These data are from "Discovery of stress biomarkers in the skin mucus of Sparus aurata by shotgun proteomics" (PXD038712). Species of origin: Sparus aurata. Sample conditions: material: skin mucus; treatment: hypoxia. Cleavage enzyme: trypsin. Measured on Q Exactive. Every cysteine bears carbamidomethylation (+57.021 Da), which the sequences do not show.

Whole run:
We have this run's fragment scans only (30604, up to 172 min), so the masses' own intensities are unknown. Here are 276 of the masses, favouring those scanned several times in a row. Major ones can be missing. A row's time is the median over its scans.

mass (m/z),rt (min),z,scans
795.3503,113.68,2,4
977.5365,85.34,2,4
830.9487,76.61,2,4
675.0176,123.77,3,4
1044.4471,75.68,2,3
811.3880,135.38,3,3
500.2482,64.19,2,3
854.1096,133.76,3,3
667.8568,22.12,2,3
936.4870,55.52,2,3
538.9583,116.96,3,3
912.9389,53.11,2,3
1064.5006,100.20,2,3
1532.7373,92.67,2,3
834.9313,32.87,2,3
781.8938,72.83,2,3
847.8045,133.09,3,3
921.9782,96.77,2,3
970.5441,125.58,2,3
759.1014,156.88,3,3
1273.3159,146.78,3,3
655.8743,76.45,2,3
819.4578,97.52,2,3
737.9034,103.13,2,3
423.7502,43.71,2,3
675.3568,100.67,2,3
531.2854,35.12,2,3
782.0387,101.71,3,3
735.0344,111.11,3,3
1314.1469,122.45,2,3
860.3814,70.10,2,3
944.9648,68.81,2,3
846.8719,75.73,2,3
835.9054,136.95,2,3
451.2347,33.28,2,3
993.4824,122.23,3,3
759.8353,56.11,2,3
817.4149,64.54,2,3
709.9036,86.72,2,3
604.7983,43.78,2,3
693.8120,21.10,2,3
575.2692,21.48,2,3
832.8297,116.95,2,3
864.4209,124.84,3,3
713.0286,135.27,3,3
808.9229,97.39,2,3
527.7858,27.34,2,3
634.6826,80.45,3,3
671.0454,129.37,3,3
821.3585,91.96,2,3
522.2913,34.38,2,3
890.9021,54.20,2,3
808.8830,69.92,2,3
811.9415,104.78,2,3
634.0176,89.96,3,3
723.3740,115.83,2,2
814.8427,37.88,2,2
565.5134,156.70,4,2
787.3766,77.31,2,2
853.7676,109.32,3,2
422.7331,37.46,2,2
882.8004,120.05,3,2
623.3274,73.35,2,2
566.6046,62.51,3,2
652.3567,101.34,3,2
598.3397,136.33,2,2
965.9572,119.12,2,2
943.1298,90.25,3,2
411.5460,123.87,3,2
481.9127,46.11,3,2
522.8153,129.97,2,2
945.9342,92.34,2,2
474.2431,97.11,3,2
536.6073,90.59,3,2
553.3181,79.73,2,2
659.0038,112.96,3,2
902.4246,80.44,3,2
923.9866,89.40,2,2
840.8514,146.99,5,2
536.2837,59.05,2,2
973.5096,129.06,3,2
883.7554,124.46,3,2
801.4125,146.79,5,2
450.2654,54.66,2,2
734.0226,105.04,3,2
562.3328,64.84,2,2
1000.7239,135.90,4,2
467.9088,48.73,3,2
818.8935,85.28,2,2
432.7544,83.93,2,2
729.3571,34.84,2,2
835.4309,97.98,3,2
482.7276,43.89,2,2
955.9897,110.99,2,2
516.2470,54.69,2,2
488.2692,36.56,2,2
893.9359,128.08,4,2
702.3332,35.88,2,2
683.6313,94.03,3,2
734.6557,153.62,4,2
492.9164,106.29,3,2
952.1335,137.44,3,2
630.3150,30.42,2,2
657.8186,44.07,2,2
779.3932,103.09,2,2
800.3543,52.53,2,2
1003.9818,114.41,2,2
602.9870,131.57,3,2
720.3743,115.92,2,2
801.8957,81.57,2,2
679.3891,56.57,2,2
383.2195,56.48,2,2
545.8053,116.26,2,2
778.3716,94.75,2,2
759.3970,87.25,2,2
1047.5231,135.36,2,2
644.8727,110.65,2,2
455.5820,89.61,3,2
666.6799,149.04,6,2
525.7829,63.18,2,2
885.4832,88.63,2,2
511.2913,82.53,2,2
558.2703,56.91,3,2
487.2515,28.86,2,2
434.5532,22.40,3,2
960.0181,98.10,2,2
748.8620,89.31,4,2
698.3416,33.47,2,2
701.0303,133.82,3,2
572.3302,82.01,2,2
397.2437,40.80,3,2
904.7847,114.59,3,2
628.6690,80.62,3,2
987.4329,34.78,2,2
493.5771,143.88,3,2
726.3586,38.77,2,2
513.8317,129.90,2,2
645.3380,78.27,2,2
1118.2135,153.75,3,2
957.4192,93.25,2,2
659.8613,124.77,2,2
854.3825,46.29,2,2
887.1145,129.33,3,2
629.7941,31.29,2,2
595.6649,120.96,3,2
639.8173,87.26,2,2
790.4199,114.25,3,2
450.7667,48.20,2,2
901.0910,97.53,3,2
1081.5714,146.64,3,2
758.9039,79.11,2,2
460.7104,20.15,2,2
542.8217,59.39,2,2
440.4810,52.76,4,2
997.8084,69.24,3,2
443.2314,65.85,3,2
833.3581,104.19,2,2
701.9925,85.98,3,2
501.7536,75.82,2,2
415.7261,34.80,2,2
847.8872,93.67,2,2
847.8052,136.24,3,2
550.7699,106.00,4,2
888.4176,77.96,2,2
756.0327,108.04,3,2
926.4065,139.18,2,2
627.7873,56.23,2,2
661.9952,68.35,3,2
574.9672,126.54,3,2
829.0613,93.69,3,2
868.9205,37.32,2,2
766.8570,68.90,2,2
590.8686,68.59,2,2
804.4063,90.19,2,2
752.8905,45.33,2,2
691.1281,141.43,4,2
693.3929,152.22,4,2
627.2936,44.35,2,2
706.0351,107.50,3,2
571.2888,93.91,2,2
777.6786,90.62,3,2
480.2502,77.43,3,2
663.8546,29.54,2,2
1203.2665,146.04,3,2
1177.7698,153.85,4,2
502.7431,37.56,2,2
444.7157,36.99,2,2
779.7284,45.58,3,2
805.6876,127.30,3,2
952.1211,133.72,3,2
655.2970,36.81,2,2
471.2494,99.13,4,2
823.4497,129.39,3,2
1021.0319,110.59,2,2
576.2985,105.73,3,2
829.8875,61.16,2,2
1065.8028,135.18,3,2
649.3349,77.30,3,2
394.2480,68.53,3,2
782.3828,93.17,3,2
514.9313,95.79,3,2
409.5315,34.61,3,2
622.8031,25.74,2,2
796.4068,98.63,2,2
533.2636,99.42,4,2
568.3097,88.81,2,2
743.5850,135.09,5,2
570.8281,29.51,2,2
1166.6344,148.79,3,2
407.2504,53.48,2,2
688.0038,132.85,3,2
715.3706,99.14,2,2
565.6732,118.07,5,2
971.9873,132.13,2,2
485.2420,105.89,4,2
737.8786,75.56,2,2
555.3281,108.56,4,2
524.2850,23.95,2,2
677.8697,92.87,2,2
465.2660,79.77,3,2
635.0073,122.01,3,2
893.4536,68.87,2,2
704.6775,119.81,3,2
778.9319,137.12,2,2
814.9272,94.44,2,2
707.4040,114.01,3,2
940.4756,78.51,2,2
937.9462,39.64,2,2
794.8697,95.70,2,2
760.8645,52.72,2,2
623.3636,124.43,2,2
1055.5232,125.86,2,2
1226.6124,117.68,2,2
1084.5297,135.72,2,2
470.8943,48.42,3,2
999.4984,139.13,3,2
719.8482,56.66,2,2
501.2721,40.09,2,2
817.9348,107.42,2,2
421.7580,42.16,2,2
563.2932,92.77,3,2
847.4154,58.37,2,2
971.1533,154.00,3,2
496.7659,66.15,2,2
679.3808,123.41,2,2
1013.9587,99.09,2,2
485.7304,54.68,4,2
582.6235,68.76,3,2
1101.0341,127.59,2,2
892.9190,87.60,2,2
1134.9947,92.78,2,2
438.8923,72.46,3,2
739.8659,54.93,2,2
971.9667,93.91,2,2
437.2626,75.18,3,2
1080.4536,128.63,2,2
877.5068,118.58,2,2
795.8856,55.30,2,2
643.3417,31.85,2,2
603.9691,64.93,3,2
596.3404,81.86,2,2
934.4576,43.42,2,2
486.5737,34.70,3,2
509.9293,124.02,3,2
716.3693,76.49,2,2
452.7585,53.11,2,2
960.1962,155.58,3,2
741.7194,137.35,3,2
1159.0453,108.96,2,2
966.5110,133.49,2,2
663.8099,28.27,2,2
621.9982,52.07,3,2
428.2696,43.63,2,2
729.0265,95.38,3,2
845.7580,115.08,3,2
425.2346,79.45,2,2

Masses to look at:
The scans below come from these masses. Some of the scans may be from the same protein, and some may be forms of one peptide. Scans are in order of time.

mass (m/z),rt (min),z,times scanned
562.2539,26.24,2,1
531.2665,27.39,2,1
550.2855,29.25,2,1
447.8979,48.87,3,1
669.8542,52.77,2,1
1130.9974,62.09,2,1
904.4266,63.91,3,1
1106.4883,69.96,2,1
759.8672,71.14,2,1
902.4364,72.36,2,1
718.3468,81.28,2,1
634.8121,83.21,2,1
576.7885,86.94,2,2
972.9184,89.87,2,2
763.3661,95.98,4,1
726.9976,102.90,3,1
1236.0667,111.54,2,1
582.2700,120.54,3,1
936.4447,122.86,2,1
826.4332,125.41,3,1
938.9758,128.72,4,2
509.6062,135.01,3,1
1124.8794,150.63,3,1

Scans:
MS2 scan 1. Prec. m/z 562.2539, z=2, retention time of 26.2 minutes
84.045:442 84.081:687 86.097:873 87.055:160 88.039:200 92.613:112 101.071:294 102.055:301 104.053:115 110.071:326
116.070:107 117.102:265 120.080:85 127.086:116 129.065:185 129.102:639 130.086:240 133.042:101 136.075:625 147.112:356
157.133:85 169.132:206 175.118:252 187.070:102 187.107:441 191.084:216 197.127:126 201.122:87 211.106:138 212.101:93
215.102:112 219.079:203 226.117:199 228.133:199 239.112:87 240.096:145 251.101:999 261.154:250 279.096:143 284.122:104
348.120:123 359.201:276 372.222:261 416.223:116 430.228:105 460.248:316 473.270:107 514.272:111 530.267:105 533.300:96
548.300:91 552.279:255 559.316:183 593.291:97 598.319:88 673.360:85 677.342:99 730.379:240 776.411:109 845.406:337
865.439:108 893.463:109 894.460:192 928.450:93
Peaks accounted for: 175.118 -> y1 +R, 359.201 -> y3 +PS, 460.248 -> y4 +T, 559.316 -> y5 +V, 673.360 -> y6 +N, 730.379 -> y7 +G, 845.406 -> y8 +D, 279.096 -> b2 +DY, 88.039 -> a1, 251.101 -> a2, 87.055 -> imm. N, 136.075 -> imm. Y
Top candidate: DYDGNVTPSR
Match confidence: 0.99
From: Erythrocyte membrane protein band 4.1 like 1 (EPB41L1, A0A671Z3M3)

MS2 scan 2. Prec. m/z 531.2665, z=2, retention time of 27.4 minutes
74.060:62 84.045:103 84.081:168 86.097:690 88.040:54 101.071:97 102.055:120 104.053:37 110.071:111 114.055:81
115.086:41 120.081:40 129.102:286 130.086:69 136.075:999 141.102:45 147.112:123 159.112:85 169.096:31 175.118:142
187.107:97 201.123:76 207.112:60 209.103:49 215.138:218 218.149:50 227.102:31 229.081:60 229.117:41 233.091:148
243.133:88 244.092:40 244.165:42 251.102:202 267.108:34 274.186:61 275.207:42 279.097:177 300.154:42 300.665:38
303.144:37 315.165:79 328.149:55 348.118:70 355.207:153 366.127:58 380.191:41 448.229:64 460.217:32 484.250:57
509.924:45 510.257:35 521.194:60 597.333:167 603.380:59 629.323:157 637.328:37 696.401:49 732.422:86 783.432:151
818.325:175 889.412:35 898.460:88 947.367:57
Peaks accounted for: 147.112 -> y1 +K, 218.149 -> y2 +A, 355.207 -> y3 +H, 484.250 -> y4 +E, 597.333 -> y5 +L, 696.401 -> y6 +V, 783.432 -> y7 +S, 898.460 -> y8 +D, 279.097 -> b2 +YD, 366.127 -> b3 +S, 129.102 -> y1-H2O, 130.086 -> y1-NH3, 201.123 -> y2-NH3, 348.118 -> b3-H2O, 251.102 -> a2, 159.112 -> int. SV-CO, 169.096 -> int. SV-H2O, 187.107 -> int. SV, 209.103 -> int. HA, 215.138 -> int. LE-CO, 243.133 -> int. LE, 267.108 -> int. EH, 380.191 -> int. LEH, 84.045 -> imm. E-H2O, 84.081 -> imm. K-NH3, 86.097 -> imm. L/I, 88.040 -> imm. D, 102.055 -> imm. E, 110.071 -> imm. H, 136.075 -> imm. Y
Top candidate: YDSVLEHAK
Match confidence: 0.99
From: Selenoprotein J (selenoj, A0A671Y2R8)

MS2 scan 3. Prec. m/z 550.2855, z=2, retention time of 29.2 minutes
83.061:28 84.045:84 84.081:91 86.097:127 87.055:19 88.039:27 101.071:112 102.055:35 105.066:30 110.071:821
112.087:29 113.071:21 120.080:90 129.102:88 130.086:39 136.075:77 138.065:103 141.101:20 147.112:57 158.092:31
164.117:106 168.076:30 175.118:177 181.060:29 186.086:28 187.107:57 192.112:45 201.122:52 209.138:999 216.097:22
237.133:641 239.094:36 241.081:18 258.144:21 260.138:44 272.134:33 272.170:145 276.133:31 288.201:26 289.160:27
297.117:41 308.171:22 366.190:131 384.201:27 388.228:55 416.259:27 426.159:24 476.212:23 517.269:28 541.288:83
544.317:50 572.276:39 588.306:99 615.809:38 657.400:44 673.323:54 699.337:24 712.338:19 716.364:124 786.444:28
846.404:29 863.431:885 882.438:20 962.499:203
Peaks accounted for: 175.118 -> y1 +R, 289.160 -> y2 +N, 388.228 -> y3 +V, 517.269 -> y4 +E, 588.306 -> y5 +A, 716.364 -> y6 +Q, 863.431 -> y7 +F, 962.499 -> y8 +V, 237.133 -> b2 +HV, 384.201 -> b3 +F, 712.338 -> b6 +QAE, 158.092 -> y1-NH3, 272.134 -> y2-NH3, 699.337 -> y6-NH3, 846.404 -> y7-NH3, 366.190 -> b3-H2O, 209.138 -> a2, 276.133 -> int. FQ, 476.212 -> int. FQAE, 84.045 -> imm. E-H2O, 87.055 -> imm. N, 101.071 -> imm. Q, 102.055 -> imm. E, 110.071 -> imm. H, 112.087 -> imm. R-NH3, 120.080 -> imm. F
Top candidate: HVFQAEVNR
Match confidence: 0.99
From: Endoplasmin (HSP90B1, A0A671XH81)

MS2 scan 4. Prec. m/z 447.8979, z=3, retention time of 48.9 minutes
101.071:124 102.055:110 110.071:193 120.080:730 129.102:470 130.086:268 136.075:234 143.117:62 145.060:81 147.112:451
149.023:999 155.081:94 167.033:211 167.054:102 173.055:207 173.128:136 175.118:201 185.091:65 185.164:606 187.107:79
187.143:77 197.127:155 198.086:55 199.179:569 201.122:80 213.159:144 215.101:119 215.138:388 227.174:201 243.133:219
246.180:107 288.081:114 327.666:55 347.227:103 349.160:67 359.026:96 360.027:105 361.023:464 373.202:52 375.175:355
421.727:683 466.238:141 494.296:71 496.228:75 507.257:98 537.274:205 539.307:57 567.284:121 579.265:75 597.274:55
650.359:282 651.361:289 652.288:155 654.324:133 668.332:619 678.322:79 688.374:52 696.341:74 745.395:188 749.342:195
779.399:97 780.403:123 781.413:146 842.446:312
Peaks accounted for: 147.112 -> y1 +K, 246.180 -> y2 +V, 347.227 -> y3 +T, 494.296 -> y4 +F, 688.374 -> y6 +GH, 745.395 -> y7 +G, 373.202 -> y7 2+, 842.446 -> y8 +P, 421.727 -> y8 2+, 213.159 -> b2 +IV, 129.102 -> y1-H2O, 130.086 -> y1-NH3, 185.164 -> a2, 288.081 -> int. DGD, 349.160 -> int. PGGH, 496.228 -> int. PGGHF, 597.274 -> int. PGGHFT, 110.071 -> imm. H, 120.080 -> imm. F
Top candidate: IVDGDPGGHFTVK
Match confidence: 0.99
From: Cadherin-1 (CDH1, A0A0E3DBY0)
Looks chimeric with: LELAQYR [z=2] - 175.118 -> y1, 243.133 -> b2, 466.238 -> y3, 537.274 -> y4, 650.359 -> y5, 779.399 -> y6

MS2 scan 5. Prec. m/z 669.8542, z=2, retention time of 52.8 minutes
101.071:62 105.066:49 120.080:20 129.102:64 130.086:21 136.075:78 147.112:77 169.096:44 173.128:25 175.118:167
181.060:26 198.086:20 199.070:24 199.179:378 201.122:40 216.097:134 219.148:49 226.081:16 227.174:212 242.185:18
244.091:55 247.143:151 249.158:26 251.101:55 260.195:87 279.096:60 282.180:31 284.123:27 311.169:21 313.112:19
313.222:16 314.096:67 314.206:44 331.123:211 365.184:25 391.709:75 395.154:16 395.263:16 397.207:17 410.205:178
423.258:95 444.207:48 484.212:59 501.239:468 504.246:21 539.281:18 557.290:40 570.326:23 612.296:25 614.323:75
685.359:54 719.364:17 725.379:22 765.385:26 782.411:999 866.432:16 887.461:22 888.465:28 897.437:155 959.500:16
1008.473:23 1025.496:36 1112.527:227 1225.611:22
Peaks accounted for: 175.118 -> y1 +R, 501.239 -> y4 +PND, 614.323 -> y5 +L, 685.359 -> y6 +A, 782.411 -> y7 +P, 391.709 -> y7 2+, 897.437 -> y8 +D, 1025.496 -> y9 +Q, 1112.527 -> y10 +S, 1225.611 -> y11 +L, 227.174 -> b2 +IL, 314.206 -> b3 +S, 557.290 -> b5 +QD, 725.379 -> b7 +PA, 484.212 -> y4-NH3, 765.385 -> y7-NH3, 1008.473 -> y9-NH3, 504.246 -> y9-H2O 2+, 539.281 -> b5-H2O, 199.179 -> a2, 169.096 -> int. PA, 173.128 -> int. LS-CO, 198.086 -> int. SQ-H2O, 201.122 -> int. LS, 216.097 -> int. SQ, 244.091 -> int. QD, 282.180 -> int. PAL, 284.123 -> int. DPA, 313.112 -> int. SQD-H2O, 331.123 -> int. SQD, 397.207 -> int. DPAL, 444.207 -> int. LSQD, 101.071 -> imm. Q
Top candidate: ILSQDPALPNDR
Match confidence: 0.99
From: Cadherin-1 (CDH1, A0A0E3DBY0)

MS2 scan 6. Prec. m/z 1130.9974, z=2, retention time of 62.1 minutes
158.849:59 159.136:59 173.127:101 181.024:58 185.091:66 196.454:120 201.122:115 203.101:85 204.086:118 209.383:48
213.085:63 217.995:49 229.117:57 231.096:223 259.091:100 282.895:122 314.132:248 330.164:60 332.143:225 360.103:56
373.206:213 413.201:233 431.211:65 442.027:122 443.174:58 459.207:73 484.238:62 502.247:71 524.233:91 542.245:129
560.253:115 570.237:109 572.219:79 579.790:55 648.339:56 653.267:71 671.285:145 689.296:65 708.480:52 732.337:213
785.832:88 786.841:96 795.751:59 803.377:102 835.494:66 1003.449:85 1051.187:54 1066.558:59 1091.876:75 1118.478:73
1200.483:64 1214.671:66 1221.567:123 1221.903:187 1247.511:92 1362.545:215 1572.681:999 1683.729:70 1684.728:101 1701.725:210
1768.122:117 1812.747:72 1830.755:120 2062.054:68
Peaks accounted for: 373.206 -> y3 +PEK, 502.247 -> y4 +E, 732.337 -> y6 +TE, 803.377 -> y7 +A, 1003.449 -> y9 +AE, 1118.478 -> y10 +D, 1247.511 -> y11 +E, 1362.545 -> y12 +D, 1572.681 -> y14 +PI, 786.841 -> y14 2+, 1701.725 -> y15 +E, 1830.755 -> y16 +E, 231.096 -> b2 +TE, 332.143 -> b3 +T, 431.211 -> b4 +V, 560.253 -> b5 +E, 689.296 -> b6 +E, 484.238 -> y4-H2O, 1812.747 -> y16-H2O, 213.085 -> b2-H2O, 314.132 -> b3-H2O, 413.201 -> b4-H2O, 542.245 -> b5-H2O, 671.285 -> b6-H2O, 203.101 -> a2, 173.127 -> int. TV-CO, 201.122 -> int. TV, 229.117 -> int. VE, 259.091 -> int. EE, 330.164 -> int. ETV, 360.103 -> int. DED, 459.207 -> int. ETVE, 570.237 -> int. PIDED
Top candidate: TETVEEPIDEDAEATEEPEK
Match confidence: 0.99
From: Endoplasmin (HSP90B1, A0A671XH81)

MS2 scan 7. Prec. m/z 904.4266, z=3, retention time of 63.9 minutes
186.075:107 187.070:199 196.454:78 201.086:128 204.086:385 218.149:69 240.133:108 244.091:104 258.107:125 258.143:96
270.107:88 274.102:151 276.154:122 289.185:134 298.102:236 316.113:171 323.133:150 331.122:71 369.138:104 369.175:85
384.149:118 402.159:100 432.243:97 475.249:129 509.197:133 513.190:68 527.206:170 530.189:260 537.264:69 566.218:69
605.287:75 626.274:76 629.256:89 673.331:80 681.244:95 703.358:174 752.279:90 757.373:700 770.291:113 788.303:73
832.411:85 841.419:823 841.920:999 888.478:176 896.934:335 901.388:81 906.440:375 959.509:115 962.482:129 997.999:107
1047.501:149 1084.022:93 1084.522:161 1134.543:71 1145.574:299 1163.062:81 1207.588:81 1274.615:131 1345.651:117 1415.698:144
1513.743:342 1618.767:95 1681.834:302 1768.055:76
Peaks accounted for: 218.149 -> y2 +AK, 289.185 -> y3 +A, 475.249 -> y5 +GE, 703.358 -> y7 +VE, 888.478 -> y9 +GK, 959.509 -> y10 +A, 1145.574 -> y12 +GE, 1274.615 -> y13 +E, 1345.651 -> y14 +A, 673.331 -> y14 2+, 1513.743 -> y16 +PA, 757.373 -> y16 2+, 1681.834 -> y18 +PA, 841.419 -> y18 2+, 962.482 -> y20 2+ +IE, 997.999 -> y21 2+ +A, 1084.022 -> y23 2+ +GD, 1134.543 -> y24 2+ +T, 1163.062 -> y25 2+ +G, 187.070 -> b2 +EG, 316.113 -> b3 +E, 788.303 -> b9, 901.388 -> b10 +I, 832.411 -> y18-H2O 2+, 896.934 -> y19-H2O 2+, 298.102 -> b3-H2O, 369.138 -> b4-H2O, 527.206 -> b6-H2O, 770.291 -> b9-H2O, 201.086 -> int. EA, 240.133 -> int. APA, 244.091 -> int. GDA, 258.107 -> int. GEA, 274.102 -> int. TGD, 331.122 -> int. GTGD, 369.175 -> int. PAAE, 537.264 -> int. PAPAAE, 841.920 -> y18 2+ M+1, 1084.522 -> y23 2+ M+1
Top candidate: EGEAGTGDAIEPAPAAEGEAGKVEGEAAK
Match confidence: 0.99
From: MARCKS-like 1a (marcksl1a, A0A671WFJ7)

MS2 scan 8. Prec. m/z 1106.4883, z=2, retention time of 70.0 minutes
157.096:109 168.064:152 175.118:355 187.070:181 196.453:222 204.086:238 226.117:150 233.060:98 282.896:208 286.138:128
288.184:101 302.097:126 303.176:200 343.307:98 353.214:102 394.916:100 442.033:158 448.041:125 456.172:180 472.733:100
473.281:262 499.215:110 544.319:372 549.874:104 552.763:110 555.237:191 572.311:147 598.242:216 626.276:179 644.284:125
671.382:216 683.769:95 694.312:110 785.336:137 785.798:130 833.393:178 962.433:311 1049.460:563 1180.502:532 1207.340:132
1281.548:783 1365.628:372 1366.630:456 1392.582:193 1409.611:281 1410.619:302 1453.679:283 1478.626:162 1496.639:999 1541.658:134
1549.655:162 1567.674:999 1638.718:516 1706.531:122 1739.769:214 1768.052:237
Peaks accounted for: 175.118 -> y1 +R, 303.176 -> y2 +Q, 473.281 -> y4 +GL, 544.319 -> y5 +A, 833.393 -> y7 +CE, 962.433 -> y8 +E, 1049.460 -> y9 +S, 1180.502 -> y10 +M, 1281.548 -> y11 +T, 1409.611 -> y12 +Q, 1496.639 -> y13 +S, 1567.674 -> y14 +A, 1638.718 -> y15 +A, 1739.769 -> y16 +T, 157.096 -> b2 +VG, 286.138 -> b3 +E, 644.284 -> b7, 1392.582 -> y12-NH3, 1478.626 -> y13-H2O, 1549.655 -> y14-H2O, 555.237 -> b6-H2O, 626.276 -> b7-H2O, 187.070 -> int. GE, 302.097 -> int. GED, 1410.619 -> y12 M+1
Top candidate: VGEDATAASQTMSECEAGLQR via the M+1 peak
Match confidence: 0.99
From: Complement component C7 (c7a, A0A671V8N2)

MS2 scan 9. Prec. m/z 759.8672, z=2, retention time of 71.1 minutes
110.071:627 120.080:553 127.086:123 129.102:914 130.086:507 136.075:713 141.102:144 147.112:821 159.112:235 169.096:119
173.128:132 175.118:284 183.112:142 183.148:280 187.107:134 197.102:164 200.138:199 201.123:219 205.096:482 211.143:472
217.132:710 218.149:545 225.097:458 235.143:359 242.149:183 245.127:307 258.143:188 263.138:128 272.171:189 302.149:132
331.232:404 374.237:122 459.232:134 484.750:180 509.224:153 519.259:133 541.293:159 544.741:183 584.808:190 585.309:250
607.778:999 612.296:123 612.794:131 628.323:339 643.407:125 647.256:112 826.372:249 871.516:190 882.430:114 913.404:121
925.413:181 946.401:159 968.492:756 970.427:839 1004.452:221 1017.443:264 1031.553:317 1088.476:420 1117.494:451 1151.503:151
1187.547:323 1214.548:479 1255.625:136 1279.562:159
Peaks accounted for: 147.112 -> y1 +K, 826.372 -> y8, 913.404 -> y9 +S, 970.427 -> y10 +G, 1117.494 -> y11 +F, 1214.548 -> y12 +P, 607.778 -> y12 2+, 205.096 -> b2 +FG, 129.102 -> y1-H2O, 130.086 -> y1-NH3, 302.149 -> int. PFG, 120.080 -> imm. F
Top candidate: FGVPFGSSSSETTSK via the M+1 peak
Match confidence: 0.90
From: Nuclear pore complex protein Nup153 (ptdss1b, A0A671U210)
Looks chimeric with: YVSHCLDAAAVLAK [z=2] - 218.149 -> y2, 263.138 -> b2, 331.232 -> y3, 643.407 -> y7, 647.256 -> b5, 871.516 -> y9, 946.401 -> b8, 1017.443 -> b9, 1031.553 -> y10, 1088.476 -> b10, 1187.547 -> b11

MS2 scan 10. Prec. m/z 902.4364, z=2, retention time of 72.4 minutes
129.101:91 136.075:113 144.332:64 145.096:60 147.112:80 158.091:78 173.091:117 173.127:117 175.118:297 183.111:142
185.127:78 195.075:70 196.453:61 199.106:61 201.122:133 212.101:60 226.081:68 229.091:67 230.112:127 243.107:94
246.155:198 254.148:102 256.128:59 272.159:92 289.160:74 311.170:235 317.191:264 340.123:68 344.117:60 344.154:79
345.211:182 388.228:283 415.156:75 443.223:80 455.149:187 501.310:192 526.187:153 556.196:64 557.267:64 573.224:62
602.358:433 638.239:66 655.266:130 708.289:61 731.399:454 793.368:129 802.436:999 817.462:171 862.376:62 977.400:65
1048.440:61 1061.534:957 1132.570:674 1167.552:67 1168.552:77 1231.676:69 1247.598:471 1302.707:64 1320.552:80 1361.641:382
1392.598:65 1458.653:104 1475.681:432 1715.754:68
Peaks accounted for: 175.118 -> y1 +R, 246.155 -> y2 +A, 317.191 -> y3 +A, 388.228 -> y4 +A, 501.310 -> y5 +L, 602.358 -> y6 +T, 731.399 -> y7 +E, 802.436 -> y8 +A, 1061.534 -> y10 +CV, 1132.570 -> y11 +A, 1247.598 -> y12 +D, 1361.641 -> y13 +N, 1475.681 -> y14 +N, 201.122 -> b2 +VT, 443.223 -> b4 +QN, 557.267 -> b5 +N, 158.091 -> y1-NH3, 1458.653 -> y14-NH3, 793.368 -> y15-H2O 2+, 183.111 -> b2-H2O, 311.170 -> b3-H2O, 655.266 -> b6-NH3, 173.127 -> a2, 185.127 -> int. LA, 212.101 -> int. TQ-H2O, 229.091 -> int. NN, 230.112 -> int. TQ, 243.107 -> int. QN, 344.117 -> int. NND, 344.154 -> int. TQN, 415.156 -> int. NNDA
Top candidate: VTQNNDACVAETLAAAR
Match confidence: 0.99
From: Selenoprotein J (selenoj, A0A671Y2R8)

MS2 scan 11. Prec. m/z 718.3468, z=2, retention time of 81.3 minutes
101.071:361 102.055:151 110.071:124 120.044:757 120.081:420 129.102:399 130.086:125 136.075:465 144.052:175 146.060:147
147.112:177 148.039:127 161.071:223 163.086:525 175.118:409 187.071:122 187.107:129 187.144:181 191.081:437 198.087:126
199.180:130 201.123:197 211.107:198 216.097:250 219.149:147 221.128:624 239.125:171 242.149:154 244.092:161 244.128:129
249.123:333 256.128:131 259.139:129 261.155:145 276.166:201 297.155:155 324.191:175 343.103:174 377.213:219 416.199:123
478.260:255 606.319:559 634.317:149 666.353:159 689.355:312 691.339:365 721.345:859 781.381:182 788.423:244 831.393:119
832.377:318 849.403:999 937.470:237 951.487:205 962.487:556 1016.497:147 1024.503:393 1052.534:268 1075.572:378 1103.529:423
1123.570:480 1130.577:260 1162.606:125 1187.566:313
Peaks accounted for: 175.118 -> y1 +R, 666.353 -> y5, 781.381 -> y6 +D, 937.470 -> y8 +GV, 1024.503 -> y9 +S, 1187.566 -> y10 +Y, 249.123 -> b2 +TF, 221.128 -> a2, 120.081 -> imm. F, 136.075 -> imm. Y
Top candidate: TFYSGVDNTIYR
Match confidence: 0.99
From: Complement component C7 (c7a, A0A671V8N2)

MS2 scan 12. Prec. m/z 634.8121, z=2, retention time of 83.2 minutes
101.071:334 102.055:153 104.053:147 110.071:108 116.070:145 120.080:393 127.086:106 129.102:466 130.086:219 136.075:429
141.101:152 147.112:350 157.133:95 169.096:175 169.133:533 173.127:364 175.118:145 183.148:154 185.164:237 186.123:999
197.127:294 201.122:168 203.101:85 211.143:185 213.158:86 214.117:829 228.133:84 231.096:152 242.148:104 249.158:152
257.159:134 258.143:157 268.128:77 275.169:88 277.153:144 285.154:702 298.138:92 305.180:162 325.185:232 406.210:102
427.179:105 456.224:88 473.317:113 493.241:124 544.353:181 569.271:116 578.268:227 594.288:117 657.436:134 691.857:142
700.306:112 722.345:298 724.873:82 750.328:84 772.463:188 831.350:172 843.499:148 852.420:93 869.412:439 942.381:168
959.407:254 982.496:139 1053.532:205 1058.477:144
Peaks accounted for: 147.112 -> y1 +K, 275.169 -> y2 +Q, 406.210 -> y3 +M, 569.271 -> y4 +Y, 700.306 -> y5 +M, 831.350 -> y6 +M, 959.407 -> y7 +Q, 1058.477 -> y8 +V, 578.268 -> y9 2+ +P, 211.143 -> b2 +IP, 129.102 -> y1-H2O, 130.086 -> y1-NH3, 257.159 -> y2-H2O, 258.143 -> y2-NH3, 942.381 -> y7-NH3, 183.148 -> a2, 325.185 -> int. PVQ, 456.224 -> int. PVQM, 750.328 -> int. PVQMMY, 101.071 -> imm. Q, 104.053 -> imm. M, 136.075 -> imm. Y
Top candidate: IPVQMMYMQK
Match confidence: 0.99
From: Thyroxine-binding globulin (A0A671VSM1)
Looks chimeric with: NVAIFGATGMTGK [z=2] - 214.117 -> b2, 285.154 -> b3, 305.180 -> y3, 493.241 -> y5, 594.288 -> y6, 722.345 -> y8, 869.412 -> y9, 982.496 -> y10, 1053.532 -> y11

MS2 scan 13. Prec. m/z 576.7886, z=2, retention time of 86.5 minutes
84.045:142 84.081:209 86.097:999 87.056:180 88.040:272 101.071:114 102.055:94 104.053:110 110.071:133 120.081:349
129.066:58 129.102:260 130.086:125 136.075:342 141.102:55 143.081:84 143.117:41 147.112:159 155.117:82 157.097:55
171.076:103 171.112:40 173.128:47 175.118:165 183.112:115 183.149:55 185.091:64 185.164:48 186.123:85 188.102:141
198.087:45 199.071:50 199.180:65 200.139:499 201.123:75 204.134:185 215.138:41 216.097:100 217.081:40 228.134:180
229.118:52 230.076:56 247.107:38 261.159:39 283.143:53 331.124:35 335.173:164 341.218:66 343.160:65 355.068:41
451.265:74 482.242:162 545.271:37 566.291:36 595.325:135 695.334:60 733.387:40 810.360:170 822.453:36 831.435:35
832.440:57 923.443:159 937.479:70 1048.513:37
Peaks accounted for: 147.112 -> y1 +K, 204.134 -> y2 +G, 335.173 -> y3 +M, 482.242 -> y4 +F, 595.325 -> y5 +L, 822.453 -> y7 +NI, 937.479 -> y8 +D, 216.097 -> b2 +NT, 331.124 -> b3 +D, 129.102 -> y1-H2O, 130.086 -> y1-NH3, 186.123 -> y2-H2O, 198.087 -> b2-H2O, 199.071 -> b2-NH3, 87.056 -> a1, 188.102 -> a2, 341.218 -> int. NIL, 343.160 -> int. DNI, 84.081 -> imm. K-NH3, 86.097 -> imm. L/I, 88.040 -> imm. D, 104.053 -> imm. M, 120.081 -> imm. F
Top candidate: NTDNILFMGK
Match confidence: 0.99
From: Thyroxine-binding globulin (A0A671VSM1)

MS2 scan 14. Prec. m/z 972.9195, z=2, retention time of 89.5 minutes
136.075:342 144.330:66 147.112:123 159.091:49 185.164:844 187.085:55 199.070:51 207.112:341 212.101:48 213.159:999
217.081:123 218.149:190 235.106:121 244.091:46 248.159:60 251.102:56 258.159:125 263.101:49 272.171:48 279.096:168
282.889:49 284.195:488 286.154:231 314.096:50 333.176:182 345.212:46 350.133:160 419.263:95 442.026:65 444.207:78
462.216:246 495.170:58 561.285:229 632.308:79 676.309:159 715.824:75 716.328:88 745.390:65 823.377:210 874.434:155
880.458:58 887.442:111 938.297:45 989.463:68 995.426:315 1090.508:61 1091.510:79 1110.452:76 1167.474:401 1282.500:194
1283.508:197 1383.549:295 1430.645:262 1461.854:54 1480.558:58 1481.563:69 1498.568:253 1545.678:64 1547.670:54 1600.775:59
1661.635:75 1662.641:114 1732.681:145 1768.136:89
Peaks accounted for: 147.112 -> y1 +K, 218.149 -> y2 +A, 333.176 -> y3 +D, 462.216 -> y4 +E, 561.285 -> y5 +V, 676.309 -> y6 +D, 823.377 -> y7 +F, 995.426 -> y9 +GD, 1110.452 -> y10 +D, 1167.474 -> y11 +G, 1282.500 -> y12 +D, 1383.549 -> y13 +T, 1498.568 -> y14 +D, 1661.635 -> y15 +Y, 1732.681 -> y16 +A, 213.159 -> b2 +LV, 284.195 -> b3 +A, 444.207 -> y4-H2O, 1480.558 -> y14-H2O, 185.164 -> a2, 199.070 -> int. DT-H2O, 207.112 -> int. AY-CO, 217.081 -> int. DT, 235.106 -> int. AY, 251.102 -> int. YD-CO, 263.101 -> int. DF, 279.096 -> int. YD, 350.133 -> int. AYD, 495.170 -> int. YDTD, 136.075 -> imm. Y, 1283.508 -> y12 M+1, 1481.563 -> y14-H2O M+1, 1662.641 -> y15 M+1
Top candidate: LVAYDTDGDGDFDVEDAK
Match confidence: 0.99
From: Aspartyl beta-hydroxylase/Triadin domain-containing protein (A0A671XW91)

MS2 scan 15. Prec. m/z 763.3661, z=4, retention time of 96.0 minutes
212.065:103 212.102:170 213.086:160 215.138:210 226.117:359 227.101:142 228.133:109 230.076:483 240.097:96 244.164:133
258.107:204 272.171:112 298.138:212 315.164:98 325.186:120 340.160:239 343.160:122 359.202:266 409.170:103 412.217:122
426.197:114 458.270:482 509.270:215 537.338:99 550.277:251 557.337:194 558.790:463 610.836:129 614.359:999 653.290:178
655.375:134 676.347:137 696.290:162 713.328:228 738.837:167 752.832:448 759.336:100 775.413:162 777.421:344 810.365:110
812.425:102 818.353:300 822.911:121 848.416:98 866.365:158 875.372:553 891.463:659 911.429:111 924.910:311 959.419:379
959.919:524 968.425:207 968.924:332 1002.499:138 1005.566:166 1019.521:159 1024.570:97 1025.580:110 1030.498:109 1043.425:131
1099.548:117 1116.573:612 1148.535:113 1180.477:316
Peaks accounted for: 272.171 -> y2 +PR, 359.202 -> y3 +S, 458.270 -> y4 +V, 557.337 -> y5 +V, 614.359 -> y6 +G, 777.421 -> y7 +Y, 891.463 -> y8 +N, 1019.521 -> y9 +Q, 1116.573 -> y10 +P, 558.790 -> y10 2+, 1002.499 -> y9-NH3, 1099.548 -> y10-NH3, 550.277 -> y10-NH3 2+, 213.086 -> b2-H2O, 866.365 -> b16-NH3 2+, 959.419 -> b18-NH3 2+, 325.186 -> int. PNI, 340.160 -> int. PQN, 412.217 -> int. VSPQ, 959.919 -> b18-NH3 2+ M+1
Top candidate: TESHTNGSEVHPNIMNVSPQNYGVVSPR
Match confidence: 0.90
From: Erythrocyte membrane protein band 4.1 like 1 (EPB41L1, A0A671Z3M3)

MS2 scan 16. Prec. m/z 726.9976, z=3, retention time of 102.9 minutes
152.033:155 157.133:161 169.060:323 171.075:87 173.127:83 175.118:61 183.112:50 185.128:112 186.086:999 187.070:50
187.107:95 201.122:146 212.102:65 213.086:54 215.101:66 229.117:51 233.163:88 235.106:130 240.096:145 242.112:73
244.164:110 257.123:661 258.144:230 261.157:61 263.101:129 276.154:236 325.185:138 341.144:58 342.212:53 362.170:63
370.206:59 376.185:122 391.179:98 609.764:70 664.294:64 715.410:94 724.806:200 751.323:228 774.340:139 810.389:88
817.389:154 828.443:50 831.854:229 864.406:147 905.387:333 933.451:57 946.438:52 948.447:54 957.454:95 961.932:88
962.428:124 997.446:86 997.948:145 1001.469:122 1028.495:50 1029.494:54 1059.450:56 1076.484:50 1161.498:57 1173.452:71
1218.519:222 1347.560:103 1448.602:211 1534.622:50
Peaks accounted for: 276.154 -> y2 +EK, 391.179 -> y3 +D, 664.294 -> y5 +CL, 751.323 -> y6 +S, 864.406 -> y7 +L, 1001.469 -> y8 +H, 1161.498 -> y9 +C, 1218.519 -> y10 +G, 609.764 -> y10 2+, 1347.560 -> y11 +E, 1448.602 -> y12 +T, 724.806 -> y12 2+, 774.340 -> y13 2+ +V, 831.854 -> y14 2+ +D, 905.387 -> y15 2+ +F, 961.932 -> y16 2+ +L, 997.446 -> y17 2+ +A, 186.086 -> b2 +GQ, 257.123 -> b3 +A, 370.206 -> b4 +L, 258.144 -> y2-H2O, 169.060 -> b2-NH3, 240.096 -> b3-NH3, 342.212 -> a4, 157.133 -> int. AL-CO, 173.127 -> int. VT-CO, 183.112 -> int. VT-H2O, 185.128 -> int. AL, 187.070 -> int. EG, 187.107 -> int. DV-CO, 201.122 -> int. VT, 215.101 -> int. DV, 229.117 -> int. LD, 233.163 -> int. LF-CO, 235.106 -> int. FD-CO, 261.157 -> int. LF, 263.101 -> int. FD, 362.170 -> int. FDV, 376.185 -> int. LFD, 962.428 -> y16 2+ M+1, 997.948 -> y17 2+ M+1
Top candidate: GQALFDVTEGCHLSCLDEK
Match confidence: 0.99
From: Tripeptidyl-peptidase 1 (TPP1, A0A671XNG4)

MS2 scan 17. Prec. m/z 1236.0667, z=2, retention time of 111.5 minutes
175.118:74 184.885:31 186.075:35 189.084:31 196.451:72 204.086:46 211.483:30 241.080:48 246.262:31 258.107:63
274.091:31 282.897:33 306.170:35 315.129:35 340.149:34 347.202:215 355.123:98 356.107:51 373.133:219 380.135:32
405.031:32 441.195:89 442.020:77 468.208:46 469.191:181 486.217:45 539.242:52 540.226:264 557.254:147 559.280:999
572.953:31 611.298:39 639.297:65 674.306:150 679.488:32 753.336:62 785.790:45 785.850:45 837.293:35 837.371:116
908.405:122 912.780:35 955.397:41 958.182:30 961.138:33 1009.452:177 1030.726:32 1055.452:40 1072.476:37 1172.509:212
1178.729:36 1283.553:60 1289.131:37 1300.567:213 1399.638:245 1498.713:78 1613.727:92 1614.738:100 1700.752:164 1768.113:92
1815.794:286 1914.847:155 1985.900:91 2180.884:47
Peaks accounted for: 175.118 -> y1 +R, 347.202 -> y3 +TA, 559.280 -> y5 +PD, 674.306 -> y6 +D, 837.371 -> y7 +Y, 908.405 -> y8 +A, 1009.452 -> y9 +T, 1172.509 -> y10 +Y, 1300.567 -> y11 +Q, 1399.638 -> y12 +V, 1498.713 -> y13 +V, 1613.727 -> y14 +D, 1700.752 -> y15 +S, 1815.794 -> y16 +D, 1914.847 -> y17 +V, 1985.900 -> y18 +A, 258.107 -> b2 +QE, 373.133 -> b3 +D, 486.217 -> b4 +L, 557.254 -> b5 +A, 1072.476 -> b10, 1283.553 -> y11-NH3, 241.080 -> b2-NH3, 355.123 -> b3-H2O, 356.107 -> b3-NH3, 468.208 -> b4-H2O, 469.191 -> b4-NH3, 539.242 -> b5-H2O, 540.226 -> b5-NH3, 639.297 -> b6-NH3, 753.336 -> b7-H2O, 955.397 -> b9-H2O, 1055.452 -> b10-NH3, 1614.738 -> y14 M+1
Top candidate: QEDLAVDSDVVQYTAYDPDTAR
Match confidence: 0.99
From: Cadherin-1 (CDH1, A0A0E3DBY0)

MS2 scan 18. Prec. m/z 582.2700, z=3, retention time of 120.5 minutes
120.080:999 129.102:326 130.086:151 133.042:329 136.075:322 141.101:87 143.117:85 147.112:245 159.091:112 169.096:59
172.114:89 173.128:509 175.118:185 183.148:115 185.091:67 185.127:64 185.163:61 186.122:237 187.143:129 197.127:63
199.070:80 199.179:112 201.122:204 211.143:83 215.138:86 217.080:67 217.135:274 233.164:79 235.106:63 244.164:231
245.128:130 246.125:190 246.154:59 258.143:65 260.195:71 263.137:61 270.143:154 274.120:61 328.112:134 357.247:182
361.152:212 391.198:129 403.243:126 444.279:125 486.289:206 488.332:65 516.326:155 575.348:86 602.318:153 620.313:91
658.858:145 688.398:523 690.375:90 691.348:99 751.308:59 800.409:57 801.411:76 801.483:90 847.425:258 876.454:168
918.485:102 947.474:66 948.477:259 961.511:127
Peaks accounted for: 147.112 -> y1 +K, 244.164 -> y2 +P, 391.198 -> y3 +M(ox), 751.308 -> y6 +NDM, 403.243 -> b3 +RVF, 516.326 -> b4 +I, 847.425 -> b7 +TDD, 129.102 -> y1-H2O, 130.086 -> y1-NH3, 120.080 -> b2-NH3 2+, 488.332 -> a4
Top candidate: RVFITDDFNDMM(ox)PK
Match confidence: 0.85
Other possibilities: RVFITDDFNDM(ox)MPK, 0.10
From: Endoplasmin (HSP90B1, A0A671XH81)

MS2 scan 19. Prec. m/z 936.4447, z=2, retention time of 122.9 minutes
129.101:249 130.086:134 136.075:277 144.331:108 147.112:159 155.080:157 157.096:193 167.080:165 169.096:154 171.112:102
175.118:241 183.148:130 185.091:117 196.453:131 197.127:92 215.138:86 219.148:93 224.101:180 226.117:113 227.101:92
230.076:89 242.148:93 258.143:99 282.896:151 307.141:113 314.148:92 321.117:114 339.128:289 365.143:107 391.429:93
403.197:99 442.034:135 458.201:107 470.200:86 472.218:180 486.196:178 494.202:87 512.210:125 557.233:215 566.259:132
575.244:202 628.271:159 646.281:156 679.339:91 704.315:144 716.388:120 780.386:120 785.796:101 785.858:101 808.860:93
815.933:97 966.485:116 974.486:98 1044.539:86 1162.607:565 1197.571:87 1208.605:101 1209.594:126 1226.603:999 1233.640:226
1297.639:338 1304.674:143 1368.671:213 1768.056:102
Peaks accounted for: 147.112 -> y1 +K, 566.259 -> y5, 679.339 -> y6 +L, 780.386 -> y7 +T, 966.485 -> y9 +SV, 1226.603 -> y11 +PY, 1297.639 -> y12 +A, 1368.671 -> y13 +A, 575.244 -> b6, 646.281 -> b7 +A, 129.101 -> y1-H2O, 130.086 -> y1-NH3, 716.388 -> y7-CH4SO, 1162.607 -> y11-CH4SO, 1233.640 -> y12-CH4SO, 1304.674 -> y13-CH4SO, 339.128 -> b4-H2O, 486.196 -> b5-H2O, 557.233 -> b6-H2O, 628.271 -> b7-H2O, 403.197 -> int. PSFA, 136.075 -> imm. Y
Top candidate: DGPSFAAPYSVTLQGM(ox)SK
Match confidence: 0.90
From: Cadherin-1 (CDH1, A0A0E3DBY0)

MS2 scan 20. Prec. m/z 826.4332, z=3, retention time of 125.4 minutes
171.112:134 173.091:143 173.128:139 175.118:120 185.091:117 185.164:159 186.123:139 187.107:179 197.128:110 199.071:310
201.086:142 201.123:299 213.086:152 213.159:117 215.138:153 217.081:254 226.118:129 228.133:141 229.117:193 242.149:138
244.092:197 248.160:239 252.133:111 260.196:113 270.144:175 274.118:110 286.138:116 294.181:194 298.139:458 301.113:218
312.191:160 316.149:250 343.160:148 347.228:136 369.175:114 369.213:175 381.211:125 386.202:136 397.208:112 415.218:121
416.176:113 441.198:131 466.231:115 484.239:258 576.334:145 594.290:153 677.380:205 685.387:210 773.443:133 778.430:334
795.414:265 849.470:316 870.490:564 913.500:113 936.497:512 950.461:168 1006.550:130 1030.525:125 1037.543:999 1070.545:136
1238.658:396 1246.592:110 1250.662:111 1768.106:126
Peaks accounted for: 248.160 -> y2 +TK, 347.228 -> y3 +V, 576.334 -> y5 +TQ, 677.380 -> y6 +T, 778.430 -> y7 +T, 849.470 -> y8 +A, 936.497 -> y9 +S, 1037.543 -> y10 +T, 1250.662 -> y12 +NV, 217.081 -> b2 +ES, 316.149 -> b3 +V, 415.218 -> b4 +V, 199.071 -> b2-H2O, 298.139 -> b3-H2O, 397.208 -> b4-H2O, 484.239 -> b5-H2O, 173.091 -> int. TA, 173.128 -> int. VT-CO, 185.091 -> int. SP, 187.107 -> int. SV, 197.128 -> int. LT-H2O, 201.086 -> int. AE, 201.123 -> int. VT, 215.138 -> int. LT, 228.133 -> int. QV, 244.092 -> int. EN, 294.181 -> int. PLT-H2O, 312.191 -> int. PLT, 343.160 -> int. ENV, 416.176 -> int. TAEN
Top candidate: ESVVSPLTITAENVTSATTTQVTK
Match confidence: 0.90
From: Erythrocyte membrane protein band 4.1 like 1 (EPB41L1, A0A671Z3M3)

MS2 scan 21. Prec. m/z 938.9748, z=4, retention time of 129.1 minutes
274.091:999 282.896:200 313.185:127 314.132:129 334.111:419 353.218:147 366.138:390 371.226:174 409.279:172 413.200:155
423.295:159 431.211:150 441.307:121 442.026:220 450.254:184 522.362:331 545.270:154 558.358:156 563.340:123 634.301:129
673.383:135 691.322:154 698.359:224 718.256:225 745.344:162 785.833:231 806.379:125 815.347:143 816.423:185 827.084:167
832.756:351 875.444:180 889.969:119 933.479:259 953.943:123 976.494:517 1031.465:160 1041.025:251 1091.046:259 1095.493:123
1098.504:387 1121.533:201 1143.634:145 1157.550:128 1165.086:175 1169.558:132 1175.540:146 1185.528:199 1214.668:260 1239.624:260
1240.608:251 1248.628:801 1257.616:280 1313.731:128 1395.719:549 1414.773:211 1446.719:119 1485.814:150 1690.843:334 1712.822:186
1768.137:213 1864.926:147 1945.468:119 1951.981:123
Peaks accounted for: 558.358 -> y5, 673.383 -> y6 +D, 1143.634 -> y10, 1214.668 -> y11 +A, 1313.731 -> y12 +V, 1414.773 -> y13 +T, 1485.814 -> y14 +A, 1864.926 -> y17 +SYE, 1951.981 -> y18 +S, 976.494 -> y18 2+, 1091.046 -> y20 2+ +TQ, 1248.628 -> y23 2+ +PAF, 832.756 -> y23 3+, 441.307 -> b4, 1257.616 -> b12, 423.295 -> b4-H2O, 522.362 -> b5-H2O, 1169.558 -> b11-NH3, 1239.624 -> b12-H2O, 1240.608 -> b12-NH3, 313.185 -> int. AQI, 545.270 -> int. PAFTQ
Top candidate: IILTVTDSNDNAPAFTQSSYEATVAENKVDAQIVK
Match confidence: 0.90
From: Cadherin-1 (CDH1, A0A0E3DBY0)

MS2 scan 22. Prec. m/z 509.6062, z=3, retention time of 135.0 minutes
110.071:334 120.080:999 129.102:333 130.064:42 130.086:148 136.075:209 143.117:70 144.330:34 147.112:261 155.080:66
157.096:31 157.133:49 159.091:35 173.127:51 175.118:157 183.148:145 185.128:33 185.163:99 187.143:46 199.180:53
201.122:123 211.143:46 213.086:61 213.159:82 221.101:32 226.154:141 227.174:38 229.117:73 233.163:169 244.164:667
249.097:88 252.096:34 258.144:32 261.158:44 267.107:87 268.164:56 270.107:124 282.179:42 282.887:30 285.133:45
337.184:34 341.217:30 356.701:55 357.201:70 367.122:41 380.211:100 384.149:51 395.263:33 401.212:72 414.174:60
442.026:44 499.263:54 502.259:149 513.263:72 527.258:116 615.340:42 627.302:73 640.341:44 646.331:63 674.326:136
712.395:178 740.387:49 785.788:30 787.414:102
Peaks accounted for: 147.112 -> y1 +K, 244.164 -> y2 +P, 513.263 -> y5 +GPD, 627.302 -> y6 +N, 740.387 -> y7 +L, 261.158 -> b2 +FL, 527.258 -> b4 +EH, 674.326 -> b5 +F, 787.414 -> b6 +I, 129.102 -> y1-H2O, 130.086 -> y1-NH3, 226.154 -> y2-H2O, 233.163 -> a2, 499.263 -> a4, 646.331 -> a5, 155.080 -> int. GP, 199.180 -> int. IL-CO, 213.086 -> int. PD, 227.174 -> int. IL, 249.097 -> int. EH-H2O, 267.107 -> int. EH, 270.107 -> int. GPD, 285.133 -> int. HF, 341.217 -> int. ILN, 384.149 -> int. NGPD, 414.174 -> int. EHF, 110.071 -> imm. H, 120.080 -> imm. F
Top candidate: FLEHFILNGPDPK
Match confidence: 0.99
From: Selenoprotein J (selenoj, A0A671Y2R8)
Looks chimeric with: VLLATLSIPITPER [z=3] - 175.118 -> y1, 213.159 -> b2, 401.212 -> y3, 502.259 -> y4, 615.340 -> y5, 712.395 -> y6

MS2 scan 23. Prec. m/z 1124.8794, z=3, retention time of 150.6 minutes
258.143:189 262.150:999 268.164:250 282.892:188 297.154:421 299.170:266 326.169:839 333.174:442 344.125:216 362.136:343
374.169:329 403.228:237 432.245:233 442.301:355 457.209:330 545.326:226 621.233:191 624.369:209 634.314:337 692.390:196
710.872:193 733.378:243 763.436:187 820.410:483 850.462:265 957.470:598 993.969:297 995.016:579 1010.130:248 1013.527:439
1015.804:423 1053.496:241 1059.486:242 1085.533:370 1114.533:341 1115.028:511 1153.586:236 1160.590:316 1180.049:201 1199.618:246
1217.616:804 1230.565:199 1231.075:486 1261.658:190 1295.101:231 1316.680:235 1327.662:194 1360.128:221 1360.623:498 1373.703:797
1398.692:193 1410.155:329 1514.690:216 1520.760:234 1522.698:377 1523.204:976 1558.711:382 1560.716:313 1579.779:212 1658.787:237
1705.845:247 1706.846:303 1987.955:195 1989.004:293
Peaks accounted for: 333.174 -> y3 +ADK, 432.245 -> y4 +V, 545.326 -> y5 +L, 692.390 -> y6 +F, 763.436 -> y7 +A, 850.462 -> y8 +S, 1013.527 -> y9 +Y, 1160.590 -> y10 +F, 1217.616 -> y11 +G, 1316.680 -> y12 +V, 1373.703 -> y13 +G, 1520.760 -> y14 +F, 1705.845 -> y16 +GQ, 362.136 -> b3 +MTE, 621.233 -> b5 +MQ, 344.125 -> b3-H2O, 299.170 -> int. IGQ, 1706.846 -> y16 M+1
Top candidate: MTEMQTEGQSTSELIGQFGVGFYSAFLVADK via the M+1 peak
Match confidence: 0.85
Other possibilities: something else, 0.15
From: Endoplasmin (HSP90B1, A0A671XH81)

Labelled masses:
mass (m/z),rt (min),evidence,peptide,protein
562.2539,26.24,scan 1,DYDGNVTPSR,EPB41L1
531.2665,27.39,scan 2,YDSVLEHAK,selenoj
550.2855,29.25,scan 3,HVFQAEVNR,HSP90B1
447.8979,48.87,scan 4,IVDGDPGGHFTVK,CDH1
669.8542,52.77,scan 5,ILSQDPALPNDR,CDH1
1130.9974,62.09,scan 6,TETVEEPIDEDAEATEEPEK,HSP90B1
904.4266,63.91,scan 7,EGEAGTGDAIEPAPAAEGEAGKVEGEAAK,marcksl1a
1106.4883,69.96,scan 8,VGEDATAASQTMSECEAGLQR via the M+1 peak,c7a
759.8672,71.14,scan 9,FGVPFGSSSSETTSK via the M+1 peak,ptdss1b
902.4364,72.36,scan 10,VTQNNDACVAETLAAAR,selenoj
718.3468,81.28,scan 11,TFYSGVDNTIYR,c7a
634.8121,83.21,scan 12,IPVQMMYMQK,Thyroxine-binding globulin (A0A671VSM1)
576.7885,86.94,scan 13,NTDNILFMGK,Thyroxine-binding globulin (A0A671VSM1)
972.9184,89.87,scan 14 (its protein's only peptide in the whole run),LVAYDTDGDGDFDVEDAK,Aspartyl beta-hydroxylase/Triadin domain-containing protein (A0A671XW91) (rests on one peptide)
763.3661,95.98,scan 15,TESHTNGSEVHPNIMNVSPQNYGVVSPR,EPB41L1
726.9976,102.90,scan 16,GQALFDVTEGCHLSCLDEK,TPP1
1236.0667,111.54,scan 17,QEDLAVDSDVVQYTAYDPDTAR,CDH1
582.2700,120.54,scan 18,RVFITDDFNDMM(ox)PK (site uncertain),HSP90B1
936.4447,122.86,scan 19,DGPSFAAPYSVTLQGM(ox)SK,CDH1
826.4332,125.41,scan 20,ESVVSPLTITAENVTSATTTQVTK,EPB41L1
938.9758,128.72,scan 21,IILTVTDSNDNAPAFTQSSYEATVAENKVDAQIVK,CDH1
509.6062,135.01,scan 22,FLEHFILNGPDPK,selenoj
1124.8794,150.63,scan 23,MTEMQTEGQSTSELIGQFGVGFYSAFLVADK via the M+1 peak,HSP90B1

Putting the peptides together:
- Scans 1, 15 and 20: 3 peptides of Erythrocyte membrane protein band 4.1 like 1 (EPB41L1, A0A671Z3M3). These scans cover residues 451-460, 1211-1238 and 1259-1282 of its 1349 residues.
- Scans 2, 10 and 22: 3 peptides of Selenoprotein J (selenoj, A0A671Y2R8). These scans cover residues 182-211 and 303-311 of its 318 residues.
- Scans 3, 6, 18 and 23: 4 peptides of Endoplasmin (HSP90B1, A0A671XH81). These scans cover residues 76-84, 178-208, 286-305 and 420-433 of its 840 residues.
- Scans 4, 5, 17, 19 and 21: 5 peptides of Cadherin-1 (CDH1, A0A0E3DBY0). These scans cover residues 327-338, 384-418, 438-450, 520-541 and 641-658 of its 902 residues.
- Scans 8 and 11: 2 peptides of Complement component C7 (c7a, A0A671V8N2). These scans cover residues 151-162 and 790-810 of its 826 residues.
- Scans 12 and 13: 2 peptides of Thyroxine-binding globulin (A0A671VSM1). These scans cover residues 262-271 and 412-421 of its 428 residues.